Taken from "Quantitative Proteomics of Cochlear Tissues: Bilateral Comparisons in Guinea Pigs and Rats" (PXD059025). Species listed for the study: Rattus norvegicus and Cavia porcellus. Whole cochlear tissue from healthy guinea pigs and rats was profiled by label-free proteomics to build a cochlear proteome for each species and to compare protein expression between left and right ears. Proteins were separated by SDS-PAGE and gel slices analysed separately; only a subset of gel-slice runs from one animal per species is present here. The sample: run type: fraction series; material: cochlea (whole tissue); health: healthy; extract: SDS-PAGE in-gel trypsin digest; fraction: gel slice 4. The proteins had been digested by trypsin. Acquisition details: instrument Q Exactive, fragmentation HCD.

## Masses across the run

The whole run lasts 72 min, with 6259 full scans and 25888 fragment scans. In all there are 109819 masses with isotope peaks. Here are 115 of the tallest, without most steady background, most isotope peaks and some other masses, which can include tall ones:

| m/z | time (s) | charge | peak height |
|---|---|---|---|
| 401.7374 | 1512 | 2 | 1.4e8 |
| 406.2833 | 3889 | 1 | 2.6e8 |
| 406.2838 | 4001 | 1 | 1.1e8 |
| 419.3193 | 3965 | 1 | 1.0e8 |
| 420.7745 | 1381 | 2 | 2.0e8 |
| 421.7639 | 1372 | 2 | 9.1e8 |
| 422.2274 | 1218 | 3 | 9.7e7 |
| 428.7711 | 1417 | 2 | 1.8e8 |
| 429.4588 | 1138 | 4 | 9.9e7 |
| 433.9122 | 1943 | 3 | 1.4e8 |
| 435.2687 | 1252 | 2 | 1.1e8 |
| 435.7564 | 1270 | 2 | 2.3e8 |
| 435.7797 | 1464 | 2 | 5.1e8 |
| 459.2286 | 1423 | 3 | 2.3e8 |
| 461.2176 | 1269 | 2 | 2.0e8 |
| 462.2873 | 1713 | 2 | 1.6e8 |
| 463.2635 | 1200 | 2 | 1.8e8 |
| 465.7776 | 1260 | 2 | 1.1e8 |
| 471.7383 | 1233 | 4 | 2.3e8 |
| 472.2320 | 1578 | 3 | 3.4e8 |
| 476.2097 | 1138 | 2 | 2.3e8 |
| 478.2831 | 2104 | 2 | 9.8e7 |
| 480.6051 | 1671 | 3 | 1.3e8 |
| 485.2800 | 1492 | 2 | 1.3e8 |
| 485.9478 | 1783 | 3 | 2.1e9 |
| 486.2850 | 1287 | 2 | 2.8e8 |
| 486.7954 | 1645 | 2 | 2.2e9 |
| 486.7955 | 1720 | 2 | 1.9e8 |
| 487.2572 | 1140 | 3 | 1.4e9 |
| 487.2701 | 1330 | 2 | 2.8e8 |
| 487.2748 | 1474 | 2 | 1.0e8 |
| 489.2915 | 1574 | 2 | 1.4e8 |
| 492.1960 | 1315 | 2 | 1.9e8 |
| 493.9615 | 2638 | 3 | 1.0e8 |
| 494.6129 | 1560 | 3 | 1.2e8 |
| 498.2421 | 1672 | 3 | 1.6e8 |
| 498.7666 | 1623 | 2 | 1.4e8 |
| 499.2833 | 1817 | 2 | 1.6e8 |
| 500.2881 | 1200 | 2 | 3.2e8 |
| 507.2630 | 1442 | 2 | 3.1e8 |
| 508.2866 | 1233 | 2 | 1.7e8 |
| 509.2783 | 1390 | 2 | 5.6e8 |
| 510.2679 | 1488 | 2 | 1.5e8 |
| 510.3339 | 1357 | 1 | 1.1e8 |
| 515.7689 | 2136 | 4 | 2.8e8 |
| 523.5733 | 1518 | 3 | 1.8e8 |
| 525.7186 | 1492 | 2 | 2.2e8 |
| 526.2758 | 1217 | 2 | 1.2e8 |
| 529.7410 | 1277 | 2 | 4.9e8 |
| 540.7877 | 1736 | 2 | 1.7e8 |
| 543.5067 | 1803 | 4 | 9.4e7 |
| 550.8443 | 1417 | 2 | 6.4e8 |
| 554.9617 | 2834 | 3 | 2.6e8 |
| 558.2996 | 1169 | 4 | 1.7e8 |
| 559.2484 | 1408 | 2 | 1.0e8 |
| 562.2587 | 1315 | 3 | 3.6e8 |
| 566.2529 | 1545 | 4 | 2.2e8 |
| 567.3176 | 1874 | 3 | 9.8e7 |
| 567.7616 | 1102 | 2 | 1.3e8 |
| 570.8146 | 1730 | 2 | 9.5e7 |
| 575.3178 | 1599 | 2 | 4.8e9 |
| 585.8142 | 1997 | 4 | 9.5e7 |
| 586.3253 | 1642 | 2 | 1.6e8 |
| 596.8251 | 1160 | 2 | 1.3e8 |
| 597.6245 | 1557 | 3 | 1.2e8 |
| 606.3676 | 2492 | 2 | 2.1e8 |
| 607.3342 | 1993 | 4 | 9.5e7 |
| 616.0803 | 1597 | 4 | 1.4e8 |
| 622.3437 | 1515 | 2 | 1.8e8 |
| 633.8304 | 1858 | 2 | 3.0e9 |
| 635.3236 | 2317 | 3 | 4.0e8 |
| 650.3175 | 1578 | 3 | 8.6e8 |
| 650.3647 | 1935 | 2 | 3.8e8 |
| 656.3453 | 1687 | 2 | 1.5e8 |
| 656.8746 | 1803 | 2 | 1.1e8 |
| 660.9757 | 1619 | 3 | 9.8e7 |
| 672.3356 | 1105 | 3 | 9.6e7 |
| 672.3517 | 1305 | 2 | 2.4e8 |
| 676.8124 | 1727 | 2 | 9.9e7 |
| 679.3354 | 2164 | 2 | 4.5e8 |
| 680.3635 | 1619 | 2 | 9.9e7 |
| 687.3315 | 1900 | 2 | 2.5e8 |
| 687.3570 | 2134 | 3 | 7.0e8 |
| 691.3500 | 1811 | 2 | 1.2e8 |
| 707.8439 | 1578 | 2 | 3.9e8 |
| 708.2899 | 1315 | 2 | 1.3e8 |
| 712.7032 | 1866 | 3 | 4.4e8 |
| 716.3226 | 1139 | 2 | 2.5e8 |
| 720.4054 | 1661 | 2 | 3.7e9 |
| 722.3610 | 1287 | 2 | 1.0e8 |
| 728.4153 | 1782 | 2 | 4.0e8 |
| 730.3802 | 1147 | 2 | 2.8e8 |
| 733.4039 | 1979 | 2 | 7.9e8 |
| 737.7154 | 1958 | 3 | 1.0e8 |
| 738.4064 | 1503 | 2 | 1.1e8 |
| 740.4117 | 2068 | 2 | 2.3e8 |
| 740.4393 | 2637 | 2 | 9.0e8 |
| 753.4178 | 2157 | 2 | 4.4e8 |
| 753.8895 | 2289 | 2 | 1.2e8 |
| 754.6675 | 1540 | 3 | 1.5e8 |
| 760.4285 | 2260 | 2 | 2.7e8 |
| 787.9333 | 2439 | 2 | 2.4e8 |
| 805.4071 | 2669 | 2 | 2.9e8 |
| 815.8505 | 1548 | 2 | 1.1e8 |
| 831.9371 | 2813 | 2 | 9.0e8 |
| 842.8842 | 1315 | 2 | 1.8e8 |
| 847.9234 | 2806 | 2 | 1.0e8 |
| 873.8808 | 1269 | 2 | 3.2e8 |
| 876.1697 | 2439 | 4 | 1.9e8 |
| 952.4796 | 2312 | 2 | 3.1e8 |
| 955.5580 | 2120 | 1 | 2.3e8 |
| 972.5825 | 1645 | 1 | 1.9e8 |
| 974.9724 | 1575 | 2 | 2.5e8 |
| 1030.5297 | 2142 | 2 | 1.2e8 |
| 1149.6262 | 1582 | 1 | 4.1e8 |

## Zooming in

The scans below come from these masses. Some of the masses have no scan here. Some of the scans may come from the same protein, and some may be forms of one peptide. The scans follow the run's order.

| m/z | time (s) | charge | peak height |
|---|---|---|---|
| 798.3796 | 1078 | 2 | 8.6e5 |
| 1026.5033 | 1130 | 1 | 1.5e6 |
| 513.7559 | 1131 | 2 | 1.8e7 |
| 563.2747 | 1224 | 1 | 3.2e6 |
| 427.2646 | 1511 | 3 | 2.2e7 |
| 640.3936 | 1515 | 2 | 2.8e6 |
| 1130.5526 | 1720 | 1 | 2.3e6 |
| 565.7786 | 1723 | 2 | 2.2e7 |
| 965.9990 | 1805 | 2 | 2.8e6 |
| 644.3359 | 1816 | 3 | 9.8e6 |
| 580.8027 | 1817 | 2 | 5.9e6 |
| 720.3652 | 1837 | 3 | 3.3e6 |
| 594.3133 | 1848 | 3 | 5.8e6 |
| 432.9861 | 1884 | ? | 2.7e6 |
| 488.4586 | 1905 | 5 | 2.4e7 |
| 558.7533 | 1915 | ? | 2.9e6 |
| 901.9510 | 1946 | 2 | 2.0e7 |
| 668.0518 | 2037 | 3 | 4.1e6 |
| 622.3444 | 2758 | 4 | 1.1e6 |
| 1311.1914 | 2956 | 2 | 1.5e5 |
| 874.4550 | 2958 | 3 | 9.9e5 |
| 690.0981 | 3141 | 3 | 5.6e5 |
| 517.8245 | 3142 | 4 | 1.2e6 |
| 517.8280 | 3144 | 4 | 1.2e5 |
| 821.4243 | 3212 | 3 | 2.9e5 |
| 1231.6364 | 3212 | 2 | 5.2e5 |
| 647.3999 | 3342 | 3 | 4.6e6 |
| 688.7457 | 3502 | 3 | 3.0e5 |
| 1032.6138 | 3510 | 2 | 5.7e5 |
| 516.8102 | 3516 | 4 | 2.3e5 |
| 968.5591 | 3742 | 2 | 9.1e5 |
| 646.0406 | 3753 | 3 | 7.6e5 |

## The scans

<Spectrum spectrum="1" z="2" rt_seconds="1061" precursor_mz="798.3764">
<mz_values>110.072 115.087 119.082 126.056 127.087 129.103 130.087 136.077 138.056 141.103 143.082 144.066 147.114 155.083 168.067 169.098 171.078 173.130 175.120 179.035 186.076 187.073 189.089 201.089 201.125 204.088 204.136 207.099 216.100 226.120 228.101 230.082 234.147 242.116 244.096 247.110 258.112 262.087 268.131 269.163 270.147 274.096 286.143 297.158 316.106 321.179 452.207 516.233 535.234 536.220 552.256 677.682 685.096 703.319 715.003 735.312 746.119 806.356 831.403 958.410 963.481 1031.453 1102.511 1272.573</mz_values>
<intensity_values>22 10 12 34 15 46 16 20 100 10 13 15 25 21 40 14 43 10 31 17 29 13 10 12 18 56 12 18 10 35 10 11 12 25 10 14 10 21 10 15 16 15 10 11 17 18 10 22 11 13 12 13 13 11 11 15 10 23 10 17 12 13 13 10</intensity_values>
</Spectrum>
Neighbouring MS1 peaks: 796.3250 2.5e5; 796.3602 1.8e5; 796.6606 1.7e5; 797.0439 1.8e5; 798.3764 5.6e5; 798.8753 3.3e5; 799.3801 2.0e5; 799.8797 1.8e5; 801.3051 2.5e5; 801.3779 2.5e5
Likeliest peptide: AGPAPDH[+57.0215]QAEASTVTS
Assignment confidence: speculative, 25%
Competing matches: AGPAPD[+57.0215]HQAEASTVTS, speculative, 15%
The peaks do not settle the modification site.
From: a variant or close relative of T-kininogen 1 (Map1, P01048), if the peptide is right
Peak assignments under the best match: Imm-H 110.07 | y2-H2O 189.09 | y2 207.10 | b3 226.12 | a4 269.16 | b4 297.16 | b10^2+ 516.23 | b7 703.32 | b10 1031.45 | b13-H2O 1272.57

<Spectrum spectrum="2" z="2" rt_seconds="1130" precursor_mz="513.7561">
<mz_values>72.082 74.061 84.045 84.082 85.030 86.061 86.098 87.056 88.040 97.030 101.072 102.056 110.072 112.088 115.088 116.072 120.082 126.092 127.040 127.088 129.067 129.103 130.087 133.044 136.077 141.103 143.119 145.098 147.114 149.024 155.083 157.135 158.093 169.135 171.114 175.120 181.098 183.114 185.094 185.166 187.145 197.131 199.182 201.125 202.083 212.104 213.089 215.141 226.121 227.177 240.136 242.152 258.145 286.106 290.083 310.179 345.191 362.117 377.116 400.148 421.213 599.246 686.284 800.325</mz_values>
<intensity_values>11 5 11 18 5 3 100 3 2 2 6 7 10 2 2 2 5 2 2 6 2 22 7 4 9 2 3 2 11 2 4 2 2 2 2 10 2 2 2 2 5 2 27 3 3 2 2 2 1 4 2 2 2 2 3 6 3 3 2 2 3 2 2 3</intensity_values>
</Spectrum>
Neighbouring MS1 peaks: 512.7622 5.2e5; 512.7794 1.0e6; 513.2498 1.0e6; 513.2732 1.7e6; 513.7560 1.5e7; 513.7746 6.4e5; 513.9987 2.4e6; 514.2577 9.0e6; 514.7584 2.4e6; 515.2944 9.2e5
Likeliest peptide: LLNSC[+57.0215]EYK
Assignment confidence: firm, 99%
From: T-kininogen 1 (Map1, P01048) (or a close relative)
Peak assignments: Imm-E-H2O 84.05 | Imm-K-NH3 84.08 | Imm-L/I 86.10 | Imm-N 87.06 | Imm-E 102.06 | y1-H2O 129.10 | y1-NH3 130.09 | Imm-C(cam) 133.04 | Imm-Y 136.08 | y1 147.11 | a2 199.18 | internal-NS 202.08 | b2 227.18 | internal-C[+57.0215]E 290.08 | y2 310.18 | internal-NSC[+57.0215] 362.12 | internal-SC[+57.0215]E 377.12 | y3-H2O 421.21 | y4 599.25 | y5 686.28 | y6 800.33

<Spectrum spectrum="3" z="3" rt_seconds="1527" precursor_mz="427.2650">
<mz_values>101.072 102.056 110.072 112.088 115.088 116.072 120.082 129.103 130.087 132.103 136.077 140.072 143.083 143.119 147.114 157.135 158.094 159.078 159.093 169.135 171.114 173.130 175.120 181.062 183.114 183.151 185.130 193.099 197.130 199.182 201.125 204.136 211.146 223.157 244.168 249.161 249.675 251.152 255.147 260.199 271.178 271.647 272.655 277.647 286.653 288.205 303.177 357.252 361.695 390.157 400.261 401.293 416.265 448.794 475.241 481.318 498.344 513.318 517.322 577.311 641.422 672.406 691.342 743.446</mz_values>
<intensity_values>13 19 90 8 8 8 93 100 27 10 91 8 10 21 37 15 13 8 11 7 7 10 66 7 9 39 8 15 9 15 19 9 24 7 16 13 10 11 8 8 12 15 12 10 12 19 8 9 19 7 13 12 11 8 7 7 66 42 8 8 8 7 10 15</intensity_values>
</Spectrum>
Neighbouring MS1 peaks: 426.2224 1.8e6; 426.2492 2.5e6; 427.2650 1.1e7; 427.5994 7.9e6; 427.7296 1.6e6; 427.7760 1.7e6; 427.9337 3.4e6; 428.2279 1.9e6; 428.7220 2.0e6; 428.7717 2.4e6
Likeliest peptide: IHHSPPLPILR
Assignment confidence: firm, 99%
From: Amine oxidase [flavin-containing] B (Maob, P19643)
Peak assignments: Imm-H 110.07 | Imm-R-NH3 112.09 | y1-NH3 158.09 | y1 175.12 | a2 223.16 | y4^2+ 249.68 | b2 251.15 | y2-NH3 271.18 | b5-H2O^2+ 277.65 | b5^2+ 286.65 | y2 288.21 | y3 401.29 | b4 475.24 | y4-NH3 481.32 | y4 498.34

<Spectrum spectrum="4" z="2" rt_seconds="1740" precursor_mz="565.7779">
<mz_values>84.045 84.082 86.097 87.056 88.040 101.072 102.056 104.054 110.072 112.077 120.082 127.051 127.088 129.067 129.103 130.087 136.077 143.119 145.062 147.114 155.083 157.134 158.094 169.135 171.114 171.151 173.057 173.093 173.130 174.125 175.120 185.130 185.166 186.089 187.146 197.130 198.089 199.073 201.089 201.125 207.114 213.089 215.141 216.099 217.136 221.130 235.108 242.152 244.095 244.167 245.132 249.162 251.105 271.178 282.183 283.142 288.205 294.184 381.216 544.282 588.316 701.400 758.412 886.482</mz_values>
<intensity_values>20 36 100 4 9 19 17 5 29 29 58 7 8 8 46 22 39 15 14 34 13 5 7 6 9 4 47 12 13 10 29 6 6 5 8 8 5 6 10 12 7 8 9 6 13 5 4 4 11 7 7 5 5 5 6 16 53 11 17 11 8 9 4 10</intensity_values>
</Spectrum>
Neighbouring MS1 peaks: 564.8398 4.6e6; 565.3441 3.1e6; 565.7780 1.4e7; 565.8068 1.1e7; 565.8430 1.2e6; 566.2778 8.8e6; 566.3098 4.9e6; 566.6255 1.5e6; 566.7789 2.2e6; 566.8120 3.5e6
Likeliest peptide: DGAETLYSFK
Assignment confidence: firm, 99%
From: T-kininogen 1 (Map1, P01048) (or a close relative)
Peak assignments: Imm-E-H2O 84.05 | Imm-K-NH3 84.08 | Imm-L/I 86.10 | a1 88.04 | Imm-E 102.06 | Imm-F 120.08 | y1-H2O 129.10 | y1-NH3 130.09 | Imm-Y 136.08 | a2 145.06 | y1 147.11 | b2 173.06 | a3 216.10 | b3 244.10 | y2 294.18 | y3 381.22 | y4 544.28 | y6 758.41

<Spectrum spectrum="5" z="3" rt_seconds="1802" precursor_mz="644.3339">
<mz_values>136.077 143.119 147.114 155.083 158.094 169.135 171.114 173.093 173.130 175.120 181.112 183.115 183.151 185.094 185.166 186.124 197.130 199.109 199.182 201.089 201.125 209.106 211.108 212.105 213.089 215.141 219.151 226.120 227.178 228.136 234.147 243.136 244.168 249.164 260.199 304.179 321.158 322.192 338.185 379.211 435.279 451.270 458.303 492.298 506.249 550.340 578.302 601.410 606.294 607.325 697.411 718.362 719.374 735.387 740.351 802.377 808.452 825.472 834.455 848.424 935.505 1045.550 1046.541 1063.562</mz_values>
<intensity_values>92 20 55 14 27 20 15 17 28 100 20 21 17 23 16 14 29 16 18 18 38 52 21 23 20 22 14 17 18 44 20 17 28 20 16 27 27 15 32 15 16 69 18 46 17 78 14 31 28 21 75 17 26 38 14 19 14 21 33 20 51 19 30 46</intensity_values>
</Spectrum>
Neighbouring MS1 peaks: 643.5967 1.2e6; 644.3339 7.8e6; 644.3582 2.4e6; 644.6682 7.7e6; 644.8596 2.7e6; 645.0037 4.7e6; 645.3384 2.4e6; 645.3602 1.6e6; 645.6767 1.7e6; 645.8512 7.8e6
Likeliest peptide: KYNAELESGNQFVLYR
Assignment confidence: firm, 99%
From: T-kininogen 1 (Map1, P01048)
Peak assignments: Imm-Y 136.08 | y1-NH3 158.09 | y1 175.12 | y2-NH3 321.16 | y2 338.19 | y3 451.27 | y4 550.34 | a5 578.30 | b5 606.29 | y5 697.41 | b6 719.37 | y6 825.47 | b7 848.42

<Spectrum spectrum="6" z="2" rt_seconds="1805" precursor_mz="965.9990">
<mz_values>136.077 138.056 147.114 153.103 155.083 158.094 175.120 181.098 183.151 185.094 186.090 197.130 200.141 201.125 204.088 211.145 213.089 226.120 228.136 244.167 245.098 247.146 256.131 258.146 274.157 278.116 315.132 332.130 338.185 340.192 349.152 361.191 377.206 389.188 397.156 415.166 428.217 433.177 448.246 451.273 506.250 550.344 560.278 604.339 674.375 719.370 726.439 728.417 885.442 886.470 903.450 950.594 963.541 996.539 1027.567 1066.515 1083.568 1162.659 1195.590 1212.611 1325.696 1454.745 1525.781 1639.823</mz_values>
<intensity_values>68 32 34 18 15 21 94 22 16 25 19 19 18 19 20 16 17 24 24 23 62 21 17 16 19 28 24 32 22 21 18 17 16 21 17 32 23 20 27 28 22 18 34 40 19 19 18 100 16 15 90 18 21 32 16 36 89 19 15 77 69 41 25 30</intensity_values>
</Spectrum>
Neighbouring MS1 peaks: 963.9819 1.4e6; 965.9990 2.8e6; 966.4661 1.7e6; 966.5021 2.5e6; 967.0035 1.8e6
The same neutral mass as scan 5, at another charge and at about the same time. The peaks in common include that scan's y1, y2, y3 and y4.
Likeliest peptide: KYNAELESGNQFVLYR
Assignment confidence: firm, 99%
From: T-kininogen 1 (Map1, P01048)
Peak assignments: Imm-Y 136.08 | y1-NH3 158.09 | y1 175.12 | b2-H2O 274.16 | internal-NAE 315.13 | y2 338.19 | internal-YNA 349.15 | b3-NH3 389.19 | internal-NAEL 428.22 | y3 451.27 | y4 550.34 | y8 996.54 | y9 1083.57 | y10-NH3 1195.59 | y10 1212.61 | y11 1325.70 | y12 1454.75 | y13 1525.78 | y14 1639.82
Apparently also in the isolation window: SVPM[+15.9949]STVFYPSDGVATEK [z=2] - y1 147.11 | y3 377.21 | y4 448.25 | y6 604.34 | y9 903.45 | y10 1066.52

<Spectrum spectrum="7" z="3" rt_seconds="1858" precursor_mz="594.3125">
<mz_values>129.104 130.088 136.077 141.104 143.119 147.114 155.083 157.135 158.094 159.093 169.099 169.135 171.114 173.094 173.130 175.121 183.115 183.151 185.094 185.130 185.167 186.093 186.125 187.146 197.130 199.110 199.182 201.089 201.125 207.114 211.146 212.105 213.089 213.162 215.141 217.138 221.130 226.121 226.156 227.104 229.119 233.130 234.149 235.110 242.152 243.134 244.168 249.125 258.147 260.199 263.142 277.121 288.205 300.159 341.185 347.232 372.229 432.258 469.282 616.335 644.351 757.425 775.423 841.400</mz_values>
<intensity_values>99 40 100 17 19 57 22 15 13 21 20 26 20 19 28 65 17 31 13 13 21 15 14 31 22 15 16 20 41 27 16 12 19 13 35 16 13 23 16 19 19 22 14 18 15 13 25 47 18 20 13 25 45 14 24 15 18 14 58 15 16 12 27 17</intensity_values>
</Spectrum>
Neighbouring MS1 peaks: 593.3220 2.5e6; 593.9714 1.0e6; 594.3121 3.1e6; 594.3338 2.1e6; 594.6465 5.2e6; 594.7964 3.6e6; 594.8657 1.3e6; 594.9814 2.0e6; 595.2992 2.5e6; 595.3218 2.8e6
Likeliest peptide: KPWLSYPYYNPPQK
Assignment confidence: good, 90%
From: Prenylcysteine oxidase 1 (Pcyox1, Q99ML5)
Peak assignments: y1-H2O 129.10 | y1-NH3 130.09 | Imm-Y 136.08 | y1 147.11 | Imm-W 159.09 | b2 226.16 | y2-NH3 258.15 | y3 372.23 | y4 469.28 | b6 775.42

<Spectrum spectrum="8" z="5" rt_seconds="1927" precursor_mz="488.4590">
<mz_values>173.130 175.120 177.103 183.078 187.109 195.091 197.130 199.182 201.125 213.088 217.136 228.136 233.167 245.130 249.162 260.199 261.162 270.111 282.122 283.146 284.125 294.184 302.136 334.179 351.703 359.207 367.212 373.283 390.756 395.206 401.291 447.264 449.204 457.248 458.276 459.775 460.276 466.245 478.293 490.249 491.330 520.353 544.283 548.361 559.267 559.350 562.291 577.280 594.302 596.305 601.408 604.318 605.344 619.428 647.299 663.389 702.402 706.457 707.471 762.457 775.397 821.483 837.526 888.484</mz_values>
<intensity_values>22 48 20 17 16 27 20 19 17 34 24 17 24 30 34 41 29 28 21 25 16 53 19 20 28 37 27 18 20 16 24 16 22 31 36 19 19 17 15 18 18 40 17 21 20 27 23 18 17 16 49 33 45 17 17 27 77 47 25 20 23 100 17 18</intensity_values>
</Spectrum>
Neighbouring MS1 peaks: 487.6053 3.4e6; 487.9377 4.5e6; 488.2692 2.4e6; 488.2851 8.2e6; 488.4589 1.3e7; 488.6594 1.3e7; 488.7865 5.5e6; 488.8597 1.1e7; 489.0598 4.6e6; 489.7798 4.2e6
Likeliest peptide: EALGHSIAQLNAQHNHIFYFK
Assignment confidence: speculative, 30%
Competing matches: EALGHSIAQLNAQHNHLFYFK, speculative, 30%
Leucine and isoleucine cannot be told apart here.
From: T-kininogen 1 (Map1, P01048) (or a close relative), if the peptide is right
Peak assignments under the best match: b2-H2O 183.08 | y2 294.18 | y5^2+ 359.21 | y3 457.25 | b5-H2O 490.25 | b6-H2O 577.28 | b12-H2O^2+ 594.30 | y4 604.32

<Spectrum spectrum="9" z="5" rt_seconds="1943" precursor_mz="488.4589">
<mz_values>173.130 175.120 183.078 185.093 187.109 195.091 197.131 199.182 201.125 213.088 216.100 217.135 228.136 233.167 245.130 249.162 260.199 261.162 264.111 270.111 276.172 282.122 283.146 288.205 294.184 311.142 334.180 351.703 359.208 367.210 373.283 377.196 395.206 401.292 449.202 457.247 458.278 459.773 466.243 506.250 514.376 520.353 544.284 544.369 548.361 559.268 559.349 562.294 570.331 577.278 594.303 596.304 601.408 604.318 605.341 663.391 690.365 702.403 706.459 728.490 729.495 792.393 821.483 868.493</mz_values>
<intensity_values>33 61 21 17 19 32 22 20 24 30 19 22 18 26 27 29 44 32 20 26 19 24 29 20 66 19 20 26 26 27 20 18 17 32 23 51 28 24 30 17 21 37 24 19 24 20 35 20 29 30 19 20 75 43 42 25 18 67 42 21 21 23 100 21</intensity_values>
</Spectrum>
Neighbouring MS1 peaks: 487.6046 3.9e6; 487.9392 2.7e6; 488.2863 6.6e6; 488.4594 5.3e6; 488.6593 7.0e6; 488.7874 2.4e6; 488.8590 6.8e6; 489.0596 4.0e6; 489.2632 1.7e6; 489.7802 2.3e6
Likeliest peptide: EALGHSIAQLNAQHNHIFYFK
Assignment confidence: speculative, 30%
Competing matches: EALGHSIAQLNAQHNHLFYFK, speculative, 30%
Leucine and isoleucine cannot be told apart here.
From: T-kininogen 1 (Map1, P01048) (or a close relative), if the peptide is right
Peak assignments under the best match: b2-H2O 183.08 | y2-H2O 276.17 | y2 294.18 | y5^2+ 359.21 | y3 457.25 | b6-H2O 577.28 | b12-H2O^2+ 594.30 | y4 604.32 | b7-H2O 690.37

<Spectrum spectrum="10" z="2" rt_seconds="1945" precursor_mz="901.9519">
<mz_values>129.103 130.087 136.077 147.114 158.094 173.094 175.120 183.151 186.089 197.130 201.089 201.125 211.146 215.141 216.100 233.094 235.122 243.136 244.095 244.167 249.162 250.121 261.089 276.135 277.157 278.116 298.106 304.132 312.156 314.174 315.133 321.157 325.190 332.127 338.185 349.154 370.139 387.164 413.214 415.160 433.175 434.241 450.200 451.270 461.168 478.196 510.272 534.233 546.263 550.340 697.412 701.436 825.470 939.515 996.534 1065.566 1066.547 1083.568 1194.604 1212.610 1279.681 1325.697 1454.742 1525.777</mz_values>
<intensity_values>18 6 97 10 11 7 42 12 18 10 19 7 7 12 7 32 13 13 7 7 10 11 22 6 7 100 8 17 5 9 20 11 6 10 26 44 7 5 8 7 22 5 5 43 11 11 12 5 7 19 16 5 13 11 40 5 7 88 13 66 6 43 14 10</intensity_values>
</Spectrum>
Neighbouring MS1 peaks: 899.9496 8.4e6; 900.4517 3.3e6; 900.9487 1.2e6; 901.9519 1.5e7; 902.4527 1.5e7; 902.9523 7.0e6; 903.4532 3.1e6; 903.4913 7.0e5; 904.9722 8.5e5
Compared with scan 5, this peptide measures about 128.09 Da lighter. Recurring here: scan 5's y1, y2, y3, y4, y5 and y6. Moved by the same mass: scan 5's b5 to 478.20 (b4 here).
Likeliest peptide: YNAELESGNQFVLYR
Assignment confidence: firm, 99%
From: T-kininogen 1 (Map1, P01048)
Peak assignments: Imm-Y 136.08 | y1-NH3 158.09 | internal-AE-CO 173.09 | y1 175.12 | internal-NA 186.09 | internal-AE 201.09 | internal-EL-CO 215.14 | internal-EL 243.14 | internal-LY-CO 249.16 | a2 250.12 | b2-NH3 261.09 | internal-QF 276.14 | internal-LY 277.16 | b2 278.12 | internal-AEL 314.17 | internal-NAE 315.13 | a3 321.16 | b3-NH3 332.13 | y2 338.19 | b3 349.15 | internal-SGNQ 387.16 | y3-NH3 434.24 | a4 450.20 | y3 451.27 | b4-NH3 461.17 | b4 478.20 | y4 550.34 | y5 697.41 | y6 825.47 | y7 939.52 | y8 996.53 | y9-H2O 1065.57 | y9-NH3 1066.55 | y9 1083.57 | y10-H2O 1194.60 | y10 1212.61 | y11 1325.70 | y12 1454.74 | y13 1525.78

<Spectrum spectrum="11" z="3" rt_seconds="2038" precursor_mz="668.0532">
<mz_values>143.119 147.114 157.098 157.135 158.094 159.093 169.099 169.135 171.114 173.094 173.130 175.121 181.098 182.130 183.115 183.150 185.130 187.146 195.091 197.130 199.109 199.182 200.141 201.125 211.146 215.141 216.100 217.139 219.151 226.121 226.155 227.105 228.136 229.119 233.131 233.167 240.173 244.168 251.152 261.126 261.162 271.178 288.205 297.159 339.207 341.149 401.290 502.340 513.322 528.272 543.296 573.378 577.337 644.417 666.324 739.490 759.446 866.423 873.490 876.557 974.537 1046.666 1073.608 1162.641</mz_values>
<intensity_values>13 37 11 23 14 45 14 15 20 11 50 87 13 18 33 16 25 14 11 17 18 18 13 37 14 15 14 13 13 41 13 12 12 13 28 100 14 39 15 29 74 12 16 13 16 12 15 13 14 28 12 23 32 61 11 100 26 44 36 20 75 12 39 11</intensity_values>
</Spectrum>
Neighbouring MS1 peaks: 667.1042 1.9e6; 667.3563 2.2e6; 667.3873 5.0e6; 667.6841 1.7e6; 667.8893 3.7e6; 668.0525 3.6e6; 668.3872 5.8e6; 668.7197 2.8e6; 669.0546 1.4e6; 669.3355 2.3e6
Likeliest peptide: [-17.0265]-QVKPYVEEGLHPQIIIR
Assignment confidence: good, 90%
From: T-complex protein 1 subunit eta (Cct7, A0A8I6AR12)
Peak assignments: y1-NH3 158.09 | y1 175.12 | a2 183.12 | y2-NH3 271.18 | y2 288.21 | b3 339.21 | y3 401.29 | y6 739.49 | y7 876.56 | y9 1046.67

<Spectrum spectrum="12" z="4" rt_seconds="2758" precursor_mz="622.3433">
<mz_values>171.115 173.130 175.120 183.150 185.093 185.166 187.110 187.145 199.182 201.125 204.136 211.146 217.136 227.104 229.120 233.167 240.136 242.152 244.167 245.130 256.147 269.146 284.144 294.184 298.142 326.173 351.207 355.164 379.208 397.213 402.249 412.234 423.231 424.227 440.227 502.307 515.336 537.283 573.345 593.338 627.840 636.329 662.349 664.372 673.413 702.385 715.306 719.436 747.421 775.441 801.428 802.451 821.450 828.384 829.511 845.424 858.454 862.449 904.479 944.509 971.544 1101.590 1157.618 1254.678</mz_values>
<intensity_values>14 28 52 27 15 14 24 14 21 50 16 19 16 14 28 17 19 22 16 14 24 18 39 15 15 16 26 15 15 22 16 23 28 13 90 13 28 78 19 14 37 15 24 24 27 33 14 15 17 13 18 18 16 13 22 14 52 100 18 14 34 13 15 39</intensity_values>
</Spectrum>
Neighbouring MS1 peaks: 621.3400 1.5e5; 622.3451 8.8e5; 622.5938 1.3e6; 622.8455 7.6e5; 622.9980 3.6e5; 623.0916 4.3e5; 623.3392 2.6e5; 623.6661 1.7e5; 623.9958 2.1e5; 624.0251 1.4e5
Likeliest peptide: RPGEPPLDLGSIPWLGHALEFGK
Assignment confidence: firm, 99%
From: Prostacyclin synthase (Ptgis, Q62969)
Peak assignments: internal-LG 171.12 | internal-SI-CO 173.13 | internal-PL-CO 183.15 | y2-NH3 187.11 | internal-SI 201.13 | y2 204.14 | internal-PL 211.15 | internal-EP 227.10 | internal-LD 229.12 | internal-PW-CO 256.15 | b5^2+ 269.15 | internal-PW 284.14 | internal-PLD 326.17 | y3 351.21 | a4 412.23 | internal-PPLD 423.23 | b4 440.23 | b5 537.28 | y5 593.34 | y11^2+ 627.84 | internal-PWLGHA 662.35 | y6 664.37 | b7 747.42 | y7 801.43 | b8-NH3 845.42 | y8 858.45 | b8 862.45 | y9 971.54 | b11-H2O 1101.59 | y10 1157.62 | y11 1254.68

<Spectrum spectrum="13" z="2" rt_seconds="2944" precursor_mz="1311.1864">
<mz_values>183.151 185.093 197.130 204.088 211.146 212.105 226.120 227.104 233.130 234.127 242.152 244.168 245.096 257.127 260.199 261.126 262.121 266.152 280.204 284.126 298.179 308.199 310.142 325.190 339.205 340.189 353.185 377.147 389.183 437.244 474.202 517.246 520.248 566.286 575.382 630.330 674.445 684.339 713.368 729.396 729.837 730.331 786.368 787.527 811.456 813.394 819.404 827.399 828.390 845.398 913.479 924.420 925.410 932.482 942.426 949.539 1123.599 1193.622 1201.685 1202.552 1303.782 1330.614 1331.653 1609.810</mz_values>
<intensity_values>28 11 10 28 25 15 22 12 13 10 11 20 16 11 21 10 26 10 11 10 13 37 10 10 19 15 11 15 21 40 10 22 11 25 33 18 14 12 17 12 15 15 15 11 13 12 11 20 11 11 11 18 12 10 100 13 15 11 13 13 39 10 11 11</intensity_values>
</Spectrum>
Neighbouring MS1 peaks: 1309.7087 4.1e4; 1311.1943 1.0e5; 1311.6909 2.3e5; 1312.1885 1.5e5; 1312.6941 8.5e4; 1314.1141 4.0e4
Likeliest peptide: NFDPPIEEFNDPYQQLVTTLIK
Assignment confidence: good, 90%
From: Prenylcysteine oxidase 1 (Pcyox1, Q99ML5)
Peak assignments: a2 234.13 | b2-NH3 245.10 | y2 260.20 | b2 262.12 | internal-PPI 308.20 | internal-DPP 310.14 | internal-PIE 340.19 | b3 377.15 | internal-PYQ 389.18 | internal-PPIE 437.24 | b4 474.20 | internal-PYQQ 517.25 | internal-PPIEE 566.29 | y5 575.38 | internal-PYQQL 630.33 | y6 674.45 | b6 684.34 | internal-PYQQLV 729.40 | y7 787.53 | b7 813.39 | b8-H2O 924.42 | b8-NH3 925.41 | b8 942.43 | y11 1303.78

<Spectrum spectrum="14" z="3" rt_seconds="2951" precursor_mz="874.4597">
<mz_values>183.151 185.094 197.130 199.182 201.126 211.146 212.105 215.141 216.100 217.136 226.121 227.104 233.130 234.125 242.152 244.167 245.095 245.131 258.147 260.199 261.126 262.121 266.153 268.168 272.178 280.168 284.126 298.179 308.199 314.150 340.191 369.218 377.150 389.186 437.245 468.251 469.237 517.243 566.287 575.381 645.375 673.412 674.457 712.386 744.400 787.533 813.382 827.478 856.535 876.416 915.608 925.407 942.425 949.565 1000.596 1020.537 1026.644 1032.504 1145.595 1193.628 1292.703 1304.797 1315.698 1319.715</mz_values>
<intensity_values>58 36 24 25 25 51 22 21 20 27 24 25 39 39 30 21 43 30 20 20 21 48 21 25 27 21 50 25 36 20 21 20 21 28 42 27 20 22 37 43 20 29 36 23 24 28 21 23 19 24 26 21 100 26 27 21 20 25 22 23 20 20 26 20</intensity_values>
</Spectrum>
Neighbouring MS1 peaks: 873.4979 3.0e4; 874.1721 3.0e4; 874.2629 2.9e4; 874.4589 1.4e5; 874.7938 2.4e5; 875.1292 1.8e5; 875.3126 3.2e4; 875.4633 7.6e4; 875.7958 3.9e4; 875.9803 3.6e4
Same neutral mass as scan 13, in a different charge state and at about the same time. Shared peaks include that scan's b2, b3, b7, b8, y2, y5, y6 and y7.
Likeliest peptide: NFDPPIEEFNDPYQQLVTTLIK
Assignment confidence: good, 90%
From: Prenylcysteine oxidase 1 (Pcyox1, Q99ML5)
Peak assignments: a2 234.13 | b2-NH3 245.10 | y2 260.20 | b2 262.12 | internal-PPI 308.20 | internal-PIE 340.19 | b3 377.15 | internal-PYQ 389.19 | internal-PPIE 437.25 | internal-PYQQ 517.24 | internal-PPIEE 566.29 | y5 575.38 | y6 674.46 | y7 787.53 | b7 813.38 | y8 915.61 | b8-NH3 925.41 | b8 942.43 | y9-NH3 1026.64

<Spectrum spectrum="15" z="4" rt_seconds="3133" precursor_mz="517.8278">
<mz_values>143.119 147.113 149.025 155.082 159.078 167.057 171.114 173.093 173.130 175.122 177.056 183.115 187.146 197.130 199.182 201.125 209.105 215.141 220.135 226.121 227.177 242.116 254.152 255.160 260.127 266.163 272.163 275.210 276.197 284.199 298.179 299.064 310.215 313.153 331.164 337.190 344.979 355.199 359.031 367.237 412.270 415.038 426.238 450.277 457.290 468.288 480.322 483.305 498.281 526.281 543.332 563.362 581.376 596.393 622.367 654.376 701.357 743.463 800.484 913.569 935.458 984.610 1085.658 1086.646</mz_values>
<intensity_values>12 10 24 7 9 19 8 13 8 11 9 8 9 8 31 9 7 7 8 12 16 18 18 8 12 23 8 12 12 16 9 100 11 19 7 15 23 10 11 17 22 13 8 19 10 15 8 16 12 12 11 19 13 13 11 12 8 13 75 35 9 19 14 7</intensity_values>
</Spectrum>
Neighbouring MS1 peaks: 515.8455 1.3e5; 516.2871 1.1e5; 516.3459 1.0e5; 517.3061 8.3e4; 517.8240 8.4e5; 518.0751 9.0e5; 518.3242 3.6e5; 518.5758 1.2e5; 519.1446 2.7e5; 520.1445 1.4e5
Likeliest peptide: LLGLTTILSATALGFLAHKK
Assignment confidence: firm, 99%
From: Amine oxidase [flavin-containing] B (Maob, P19643)
Peak assignments: y1 147.11 | a2 199.18 | b2 227.18 | internal-SAT-H2O 242.12 | internal-GLT-H2O 254.15 | internal-SAT 260.13 | internal-GLT 272.16 | y2 275.21 | b3 284.20 | internal-SATA 331.16 | y3 412.27 | y8^2+ 457.29 | b5-H2O 480.32 | y4 483.31 | y10^2+ 543.33 | b6-H2O 581.38 | y5 596.39 | y12^2+ 622.37 | y6 743.46 | y7 800.48 | y8 913.57 | y9 984.61 | y10 1085.66

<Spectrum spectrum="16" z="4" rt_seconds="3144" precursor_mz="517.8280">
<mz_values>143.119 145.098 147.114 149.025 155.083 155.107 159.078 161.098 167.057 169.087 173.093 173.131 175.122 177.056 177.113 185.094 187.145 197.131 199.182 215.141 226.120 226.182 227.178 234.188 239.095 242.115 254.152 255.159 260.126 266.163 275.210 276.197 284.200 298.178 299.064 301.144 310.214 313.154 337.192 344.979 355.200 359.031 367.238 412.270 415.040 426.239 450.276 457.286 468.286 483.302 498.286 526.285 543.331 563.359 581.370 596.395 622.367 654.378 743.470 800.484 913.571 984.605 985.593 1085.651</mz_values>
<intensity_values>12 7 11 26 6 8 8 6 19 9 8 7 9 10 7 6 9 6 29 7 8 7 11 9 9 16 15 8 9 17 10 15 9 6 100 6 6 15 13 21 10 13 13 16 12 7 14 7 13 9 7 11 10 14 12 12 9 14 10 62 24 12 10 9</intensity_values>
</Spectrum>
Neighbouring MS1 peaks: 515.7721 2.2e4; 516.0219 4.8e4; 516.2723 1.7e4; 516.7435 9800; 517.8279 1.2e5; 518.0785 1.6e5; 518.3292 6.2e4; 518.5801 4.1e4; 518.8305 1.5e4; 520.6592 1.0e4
Same precursor as scan 15 and at about the same time. Recurring here: that scan's y6, y7, y8, y8^2+, y9, y10, y10^2+ and y12^2+.
Likeliest peptide: LLGLTTILSATALGFLAHKK
Assignment confidence: firm, 99%
From: Amine oxidase [flavin-containing] B (Maob, P19643)
Peak assignments: y1 147.11 | a2 199.18 | b2 227.18 | internal-SAT-H2O 242.12 | internal-SAT 260.13 | y2 275.21 | b3 284.20 | y3 412.27 | y8^2+ 457.29 | y4 483.30 | y10^2+ 543.33 | b6-H2O 581.37 | y5 596.40 | y12^2+ 622.37 | y6 743.47 | y7 800.48 | y8 913.57 | y9 984.61 | y10 1085.65

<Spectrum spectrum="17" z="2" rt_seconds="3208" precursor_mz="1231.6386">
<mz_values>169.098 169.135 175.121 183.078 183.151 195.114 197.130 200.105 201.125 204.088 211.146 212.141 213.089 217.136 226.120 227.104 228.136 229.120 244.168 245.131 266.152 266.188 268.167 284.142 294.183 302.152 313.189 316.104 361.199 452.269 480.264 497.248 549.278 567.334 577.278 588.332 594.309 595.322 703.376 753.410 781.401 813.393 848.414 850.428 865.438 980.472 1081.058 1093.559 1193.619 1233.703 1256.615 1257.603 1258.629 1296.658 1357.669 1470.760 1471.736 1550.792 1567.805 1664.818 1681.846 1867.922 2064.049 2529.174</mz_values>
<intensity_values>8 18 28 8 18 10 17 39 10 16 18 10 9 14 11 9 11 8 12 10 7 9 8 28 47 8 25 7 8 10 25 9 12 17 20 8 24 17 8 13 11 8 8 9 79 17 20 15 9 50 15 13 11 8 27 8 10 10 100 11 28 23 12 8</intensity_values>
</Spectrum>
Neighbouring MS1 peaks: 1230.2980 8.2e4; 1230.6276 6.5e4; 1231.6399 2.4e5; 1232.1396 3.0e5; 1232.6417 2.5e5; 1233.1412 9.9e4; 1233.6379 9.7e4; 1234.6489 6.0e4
Likeliest peptide: GPFPPVWNPITYLDYNNLWR
Assignment confidence: firm, 99%
From: Amine oxidase [flavin-containing] B (Maob, P19643)
Peak assignments: internal-PV-CO 169.14 | y1 175.12 | internal-PI-CO 183.15 | internal-PP 195.11 | internal-PV 197.13 | internal-LD-CO 201.13 | internal-PI 211.15 | internal-PF-CO 217.14 | internal-NL 228.14 | internal-LD 229.12 | internal-PF 245.13 | b3-H2O 284.14 | internal-PPV 294.18 | b3 302.15 | y2 361.20 | internal-PPVW 480.26 | a6 567.33 | y4 588.33 | internal-PPVWN 594.31 | b6 595.32 | internal-PITYLD 703.38 | a7 753.41 | b7 781.40 | y6-NH3 848.41 | y6 865.44 | y7 980.47 | y17^2+ 1081.06 | y8 1093.56 | y9 1256.62 | y10 1357.67 | y11 1470.76 | y12-NH3 1550.79 | y12 1567.81 | y13-NH3 1664.82 | y13 1681.85 | y14 1867.92 | y16 2064.05

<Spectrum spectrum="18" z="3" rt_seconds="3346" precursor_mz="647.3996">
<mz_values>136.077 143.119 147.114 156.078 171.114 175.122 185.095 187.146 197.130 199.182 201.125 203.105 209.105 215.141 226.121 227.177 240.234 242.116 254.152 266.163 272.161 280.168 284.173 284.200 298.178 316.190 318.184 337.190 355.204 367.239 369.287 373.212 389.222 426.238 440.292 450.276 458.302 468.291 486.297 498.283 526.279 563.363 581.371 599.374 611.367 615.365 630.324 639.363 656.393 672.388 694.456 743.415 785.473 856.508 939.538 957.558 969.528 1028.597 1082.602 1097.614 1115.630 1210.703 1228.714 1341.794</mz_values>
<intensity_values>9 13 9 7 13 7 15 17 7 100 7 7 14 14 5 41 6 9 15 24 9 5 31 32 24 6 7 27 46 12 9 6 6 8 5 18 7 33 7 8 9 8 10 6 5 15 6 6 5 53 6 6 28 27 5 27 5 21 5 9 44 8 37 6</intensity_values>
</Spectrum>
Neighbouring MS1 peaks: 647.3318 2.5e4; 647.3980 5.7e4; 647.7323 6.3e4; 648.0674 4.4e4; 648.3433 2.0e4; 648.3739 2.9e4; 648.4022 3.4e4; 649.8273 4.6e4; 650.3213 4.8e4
Relative to scan 15, the neutral mass is about 128.11 Da lighter. Shared peaks include that scan's b2, b3 and y1. Shifted by that mass: scan 15's y3 to 284.17 (y2 here), y6 to 615.37 (y5 here), y7 to 672.39 (y6 here), y8 to 785.47 (y7 here), y9 to 856.51 (y8 here).
Likeliest peptide: LLGLTTILSATALGFLAHK
Assignment confidence: firm, 99%
From: Amine oxidase [flavin-containing] B (Maob, P19643)
Peak assignments: internal-LG-CO 143.12 | y1 147.11 | internal-LG 171.11 | internal-TT-H2O 185.10 | internal-LT-CO 187.15 | internal-LT-H2O 197.13 | a2 199.18 | internal-LS 201.13 | internal-TT 203.11 | internal-AH 209.11 | internal-LT 215.14 | b2 227.18 | internal-GLT-H2O 254.15 | y2-H2O 266.16 | internal-GLT 272.16 | y2 284.17 | b3 284.20 | internal-LTT-H2O 298.18 | internal-LTT 316.19 | internal-LGF 318.18 | internal-GLTT 373.21 | internal-ALGF 389.22 | b6-H2O 581.37 | b6 599.37 | y5 615.37 | y6 672.39 | b7-H2O 694.46 | y7 785.47 | y8 856.51 | y9 957.56 | y10 1028.60 | y11-H2O 1097.61 | y11 1115.63 | y12-H2O 1210.70 | y12 1228.71 | y13 1341.79

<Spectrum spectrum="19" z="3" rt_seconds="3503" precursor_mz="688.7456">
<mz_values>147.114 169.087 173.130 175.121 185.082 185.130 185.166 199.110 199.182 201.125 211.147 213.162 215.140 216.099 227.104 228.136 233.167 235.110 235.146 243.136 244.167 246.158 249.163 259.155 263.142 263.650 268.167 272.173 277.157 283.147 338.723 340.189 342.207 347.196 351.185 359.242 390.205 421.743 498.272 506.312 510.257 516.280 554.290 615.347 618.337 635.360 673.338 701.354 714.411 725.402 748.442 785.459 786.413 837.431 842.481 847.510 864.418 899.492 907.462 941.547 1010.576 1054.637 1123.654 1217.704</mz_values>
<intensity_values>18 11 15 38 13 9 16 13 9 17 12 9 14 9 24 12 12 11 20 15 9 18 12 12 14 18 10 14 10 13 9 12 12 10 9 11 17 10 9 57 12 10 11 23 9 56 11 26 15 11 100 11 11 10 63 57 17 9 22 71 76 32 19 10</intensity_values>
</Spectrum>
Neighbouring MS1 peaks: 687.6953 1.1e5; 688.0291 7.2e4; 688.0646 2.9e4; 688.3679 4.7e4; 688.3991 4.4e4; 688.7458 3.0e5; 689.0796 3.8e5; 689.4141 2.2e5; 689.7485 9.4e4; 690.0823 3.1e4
Likeliest peptide: KATSQVVAGVIYVIEFIAR
Assignment confidence: firm, 99%
From: T-kininogen 1 (Map1, P01048)
Peak assignments: y1 175.12 | internal-IA 185.13 | internal-VI-CO 185.17 | internal-VI 213.16 | internal-IE-CO 215.14 | internal-SQ 216.10 | internal-QV 228.14 | internal-YV-CO 235.15 | internal-IE 243.14 | y2 246.16 | internal-IY-CO 249.16 | internal-YV 263.14 | internal-IY 277.16 | internal-VIE 342.21 | y3 359.24 | internal-IEF 390.21 | b9^2+ 421.74 | b5-H2O 498.27 | y4 506.31 | b5 516.28 | b6 615.35 | y5 635.36 | b7 714.41 | y6 748.44 | b8 785.46 | b9 842.48 | y7 847.51 | b10 941.55 | y8 1010.58 | b11 1054.64 | y9 1123.65 | b12 1217.70
Apparently also in the isolation window: RHPYFYAPELLYYAEK [z=3] - y1 147.11 | y3 347.20 | y4 510.26 | b4 554.29 | b5 701.35 | y6 786.41 | b6 864.42 | y7 899.49

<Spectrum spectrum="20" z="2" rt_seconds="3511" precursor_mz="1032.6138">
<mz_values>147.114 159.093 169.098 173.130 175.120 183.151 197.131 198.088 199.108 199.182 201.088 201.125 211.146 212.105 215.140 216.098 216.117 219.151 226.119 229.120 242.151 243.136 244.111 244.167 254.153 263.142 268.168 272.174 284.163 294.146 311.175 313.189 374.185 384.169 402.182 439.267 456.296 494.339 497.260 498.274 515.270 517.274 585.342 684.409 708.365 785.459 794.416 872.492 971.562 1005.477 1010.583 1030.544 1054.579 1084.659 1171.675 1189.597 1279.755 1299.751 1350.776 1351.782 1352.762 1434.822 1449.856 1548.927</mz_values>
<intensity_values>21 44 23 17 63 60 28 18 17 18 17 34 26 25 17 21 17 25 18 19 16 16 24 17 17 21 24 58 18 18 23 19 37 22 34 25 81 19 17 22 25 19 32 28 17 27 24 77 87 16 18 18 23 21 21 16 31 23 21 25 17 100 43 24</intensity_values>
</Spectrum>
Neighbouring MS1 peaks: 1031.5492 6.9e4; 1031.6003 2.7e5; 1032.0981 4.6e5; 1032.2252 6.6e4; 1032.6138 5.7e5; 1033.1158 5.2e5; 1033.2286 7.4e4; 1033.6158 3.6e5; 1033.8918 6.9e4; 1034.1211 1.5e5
Same neutral mass as scan 19, in a different charge state and at about the same time. Recurring here: scan 19's b8, y1 and y8.
Likeliest peptide: KATSQVVAGVIYVIEFIAR
Assignment confidence: good, 90%
From: T-kininogen 1 (Map1, P01048)
Peak assignments: y1 175.12 | b3-NH3 284.16 | b5-H2O 498.27 | b8 785.46 | y8 1010.58 | y11 1279.76 | b13-NH3 1299.75 | y12 1350.78 | y12 M+1 1351.78 | y13 1449.86 | y14 1548.93

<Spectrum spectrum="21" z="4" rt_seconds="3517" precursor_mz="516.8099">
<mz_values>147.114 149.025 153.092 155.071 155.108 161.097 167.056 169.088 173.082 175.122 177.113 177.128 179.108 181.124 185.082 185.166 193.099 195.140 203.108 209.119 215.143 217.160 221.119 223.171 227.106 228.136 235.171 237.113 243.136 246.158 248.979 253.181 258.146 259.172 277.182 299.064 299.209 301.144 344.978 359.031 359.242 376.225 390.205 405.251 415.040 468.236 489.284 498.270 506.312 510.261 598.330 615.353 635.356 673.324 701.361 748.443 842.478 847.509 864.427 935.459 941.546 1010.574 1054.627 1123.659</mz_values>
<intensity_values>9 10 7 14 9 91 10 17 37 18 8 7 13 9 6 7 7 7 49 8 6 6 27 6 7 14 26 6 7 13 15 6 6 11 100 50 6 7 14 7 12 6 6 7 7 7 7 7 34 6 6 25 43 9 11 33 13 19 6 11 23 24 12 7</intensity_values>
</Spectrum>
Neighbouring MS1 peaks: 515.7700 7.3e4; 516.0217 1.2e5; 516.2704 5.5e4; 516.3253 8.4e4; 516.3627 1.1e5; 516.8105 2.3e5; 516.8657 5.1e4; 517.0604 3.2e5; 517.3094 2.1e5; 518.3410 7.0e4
Same neutral mass as scan 19, at another charge and at about the same time. Recurring here: that scan's y2, y3, y4, y5, y6, y7, y8 and y9.
Likeliest peptide: KATSQVVAGVIYVIEFIAR
Assignment confidence: firm, 99%
From: T-kininogen 1 (Map1, P01048)
Peak assignments: y1 175.12 | internal-VAG 228.14 | y2 246.16 | y3 359.24 | internal-VIY 376.23 | internal-IEF 390.21 | y4-NH3 489.28 | b5-H2O 498.27 | y4 506.31 | b6-NH3 598.33 | b6 615.35 | y5 635.36 | y6 748.44 | b9 842.48 | y7 847.51 | b10 941.55 | y8 1010.57 | b11 1054.63 | y9 1123.66

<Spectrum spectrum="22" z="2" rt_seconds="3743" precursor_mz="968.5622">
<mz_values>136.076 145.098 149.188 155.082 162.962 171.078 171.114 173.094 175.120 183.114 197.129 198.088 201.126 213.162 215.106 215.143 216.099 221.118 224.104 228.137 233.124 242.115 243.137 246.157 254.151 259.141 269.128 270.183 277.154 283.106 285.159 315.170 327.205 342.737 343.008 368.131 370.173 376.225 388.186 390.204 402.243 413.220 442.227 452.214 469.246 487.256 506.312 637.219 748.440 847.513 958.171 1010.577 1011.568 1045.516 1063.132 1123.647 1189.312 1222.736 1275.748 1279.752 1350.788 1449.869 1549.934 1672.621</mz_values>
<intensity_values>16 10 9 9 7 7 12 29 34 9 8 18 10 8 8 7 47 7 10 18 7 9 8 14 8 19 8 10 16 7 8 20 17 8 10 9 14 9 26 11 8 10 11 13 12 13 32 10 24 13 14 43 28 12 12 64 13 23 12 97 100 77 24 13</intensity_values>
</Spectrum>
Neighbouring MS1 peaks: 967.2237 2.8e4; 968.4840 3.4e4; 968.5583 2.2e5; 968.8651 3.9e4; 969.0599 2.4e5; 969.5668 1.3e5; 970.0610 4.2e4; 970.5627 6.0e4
Compared with scan 21, this peptide measures about 128.10 Da lighter. Recurring here: that scan's y1, y2, y4, y6, y7 and y8. Shifted by that mass: scan 21's b6 to 487.26 (b5 here).
Likeliest peptide: ATSQVVAGVIYVIEFIAR
Assignment confidence: firm, 99%
From: T-kininogen 1 (Map1, P01048)
Peak assignments: Imm-Y 136.08 | a2 145.10 | b2-H2O 155.08 | internal-VA 171.11 | b2 173.09 | y1 175.12 | internal-SQ-H2O 198.09 | internal-VI 213.16 | internal-IE-CO 215.14 | internal-SQ 216.10 | internal-QV 228.14 | b3-H2O 242.12 | internal-IE 243.14 | y2 246.16 | internal-VVA 270.18 | internal-SQV 315.17 | internal-QVV 327.21 | b4-H2O 370.17 | internal-VIY 376.23 | b4 388.19 | internal-IEF 390.20 | b5-H2O 469.25 | b5 487.26 | y4 506.31 | y6 748.44 | y7 847.51 | y8 1010.58 | y10 1222.74 | y11 1279.75 | y12 1350.79 | y13 1449.87

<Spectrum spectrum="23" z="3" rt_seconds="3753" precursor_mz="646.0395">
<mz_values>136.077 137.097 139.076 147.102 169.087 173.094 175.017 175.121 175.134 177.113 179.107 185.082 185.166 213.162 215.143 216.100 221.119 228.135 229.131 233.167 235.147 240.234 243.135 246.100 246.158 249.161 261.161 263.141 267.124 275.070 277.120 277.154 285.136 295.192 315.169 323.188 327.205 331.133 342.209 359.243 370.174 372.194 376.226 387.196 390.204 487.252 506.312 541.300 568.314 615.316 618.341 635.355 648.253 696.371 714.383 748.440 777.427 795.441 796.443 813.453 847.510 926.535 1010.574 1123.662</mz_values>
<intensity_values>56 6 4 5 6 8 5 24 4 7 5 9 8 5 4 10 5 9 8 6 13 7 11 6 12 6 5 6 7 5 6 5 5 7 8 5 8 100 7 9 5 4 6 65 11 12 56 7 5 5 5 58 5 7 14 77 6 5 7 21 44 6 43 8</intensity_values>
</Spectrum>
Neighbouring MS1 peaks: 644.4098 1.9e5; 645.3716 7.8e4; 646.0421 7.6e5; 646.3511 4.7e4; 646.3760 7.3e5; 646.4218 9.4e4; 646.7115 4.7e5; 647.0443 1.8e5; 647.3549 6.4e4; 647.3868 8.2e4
Same neutral mass as scan 22, at another charge and at about the same time. Recurring here: scan 22's b2, b5, y1, y2, y4, y6, y7 and y8.
Likeliest peptide: ATSQVVAGVIYVIEFIAR
Assignment confidence: firm, 99%
From: T-kininogen 1 (Map1, P01048)
Peak assignments: Imm-Y 136.08 | b2 173.09 | y1 175.12 | internal-VI-CO 185.17 | internal-VI 213.16 | internal-IE-CO 215.14 | internal-SQ 216.10 | internal-QV 228.14 | y2-NH3 229.13 | internal-FI-CO 233.17 | internal-YV-CO 235.15 | internal-IE 243.14 | y2 246.16 | internal-FI 261.16 | internal-YV 263.14 | internal-EF 277.12 | internal-SQV 315.17 | internal-QVV 327.21 | y3 359.24 | b4-H2O 370.17 | internal-IEF-H2O 372.19 | internal-VIY 376.23 | internal-IEF 390.20 | b5 487.25 | y4 506.31 | b6-H2O 568.31 | y5 635.36 | b8-H2O 696.37 | b8 714.38 | y6 748.44 | b9-H2O 795.44 | b9 813.45 | y7 847.51 | b10 926.54 | y8 1010.57 | y9 1123.66

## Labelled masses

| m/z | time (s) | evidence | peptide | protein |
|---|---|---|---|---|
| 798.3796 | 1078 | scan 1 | AGPAPDH[+57.0215]QAEASTVTS (only a guess) | a variant or close relative of Map1, if the peptide is right |
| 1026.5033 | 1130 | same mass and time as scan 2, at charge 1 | LLNSC[+57.0215]EYK | Map1 (or a close relative) |
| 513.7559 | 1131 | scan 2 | LLNSC[+57.0215]EYK | Map1 (or a close relative) |
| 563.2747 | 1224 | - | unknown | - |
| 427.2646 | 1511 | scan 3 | IHHSPPLPILR | Maob |
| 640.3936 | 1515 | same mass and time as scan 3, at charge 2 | IHHSPPLPILR | Maob |
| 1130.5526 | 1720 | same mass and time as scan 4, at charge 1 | DGAETLYSFK | Map1 (or a close relative) |
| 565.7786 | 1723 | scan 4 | DGAETLYSFK | Map1 (or a close relative) |
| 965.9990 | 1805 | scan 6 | KYNAELESGNQFVLYR | Map1 |
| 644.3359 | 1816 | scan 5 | KYNAELESGNQFVLYR | Map1 |
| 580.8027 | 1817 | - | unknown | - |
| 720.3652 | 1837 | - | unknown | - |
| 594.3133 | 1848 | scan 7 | KPWLSYPYYNPPQK | Pcyox1 |
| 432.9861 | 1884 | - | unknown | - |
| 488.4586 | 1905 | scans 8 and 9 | EALGHSIAQLNAQHNHIFYFK (only a guess) | Map1 (or a close relative), if the peptide is right |
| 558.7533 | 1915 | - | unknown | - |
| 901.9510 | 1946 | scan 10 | YNAELESGNQFVLYR | Map1 |
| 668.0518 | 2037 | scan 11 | [-17.0265]-QVKPYVEEGLHPQIIIR | Cct7 |
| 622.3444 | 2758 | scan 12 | RPGEPPLDLGSIPWLGHALEFGK | Ptgis |
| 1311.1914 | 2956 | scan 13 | NFDPPIEEFNDPYQQLVTTLIK | Pcyox1 |
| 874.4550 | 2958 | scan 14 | NFDPPIEEFNDPYQQLVTTLIK | Pcyox1 |
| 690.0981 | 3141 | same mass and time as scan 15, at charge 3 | LLGLTTILSATALGFLAHKK | Maob |
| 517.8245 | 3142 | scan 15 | LLGLTTILSATALGFLAHKK | Maob |
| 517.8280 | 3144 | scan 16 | LLGLTTILSATALGFLAHKK | Maob |
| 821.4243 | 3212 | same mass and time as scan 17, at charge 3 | GPFPPVWNPITYLDYNNLWR | Maob |
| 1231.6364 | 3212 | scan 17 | GPFPPVWNPITYLDYNNLWR | Maob |
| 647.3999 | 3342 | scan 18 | LLGLTTILSATALGFLAHK | Maob |
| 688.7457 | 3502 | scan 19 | KATSQVVAGVIYVIEFIAR | Map1 |
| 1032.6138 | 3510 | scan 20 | KATSQVVAGVIYVIEFIAR | Map1 |
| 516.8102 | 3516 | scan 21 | KATSQVVAGVIYVIEFIAR | Map1 |
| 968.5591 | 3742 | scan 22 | ATSQVVAGVIYVIEFIAR | Map1 |
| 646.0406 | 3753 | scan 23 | ATSQVVAGVIYVIEFIAR | Map1 |

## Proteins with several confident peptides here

- Scans 2, 4, 5, 6, 10, 19, 20, 21, 22 and 23: 6 peptides of T-kininogen 1 (Map1, P01048). These scans cover residues 43-58, 66-75, 305-323 and 400-407 of its 430 residues. 2 of the peptides could also come from a close relative. Scans 1, 8 and 9 may belong here too.
- Scans 3, 15, 16, 17 and 18: 4 peptides of Amine oxidase [flavin-containing] B (Maob, P19643). These scans cover residues 101-120, 272-282 and 495-514 of its 520 residues.
- Scans 7, 13 and 14: 2 peptides of Prenylcysteine oxidase 1 (Pcyox1, Q99ML5). These scans cover residues 327-348 and 430-443 of its 504 residues.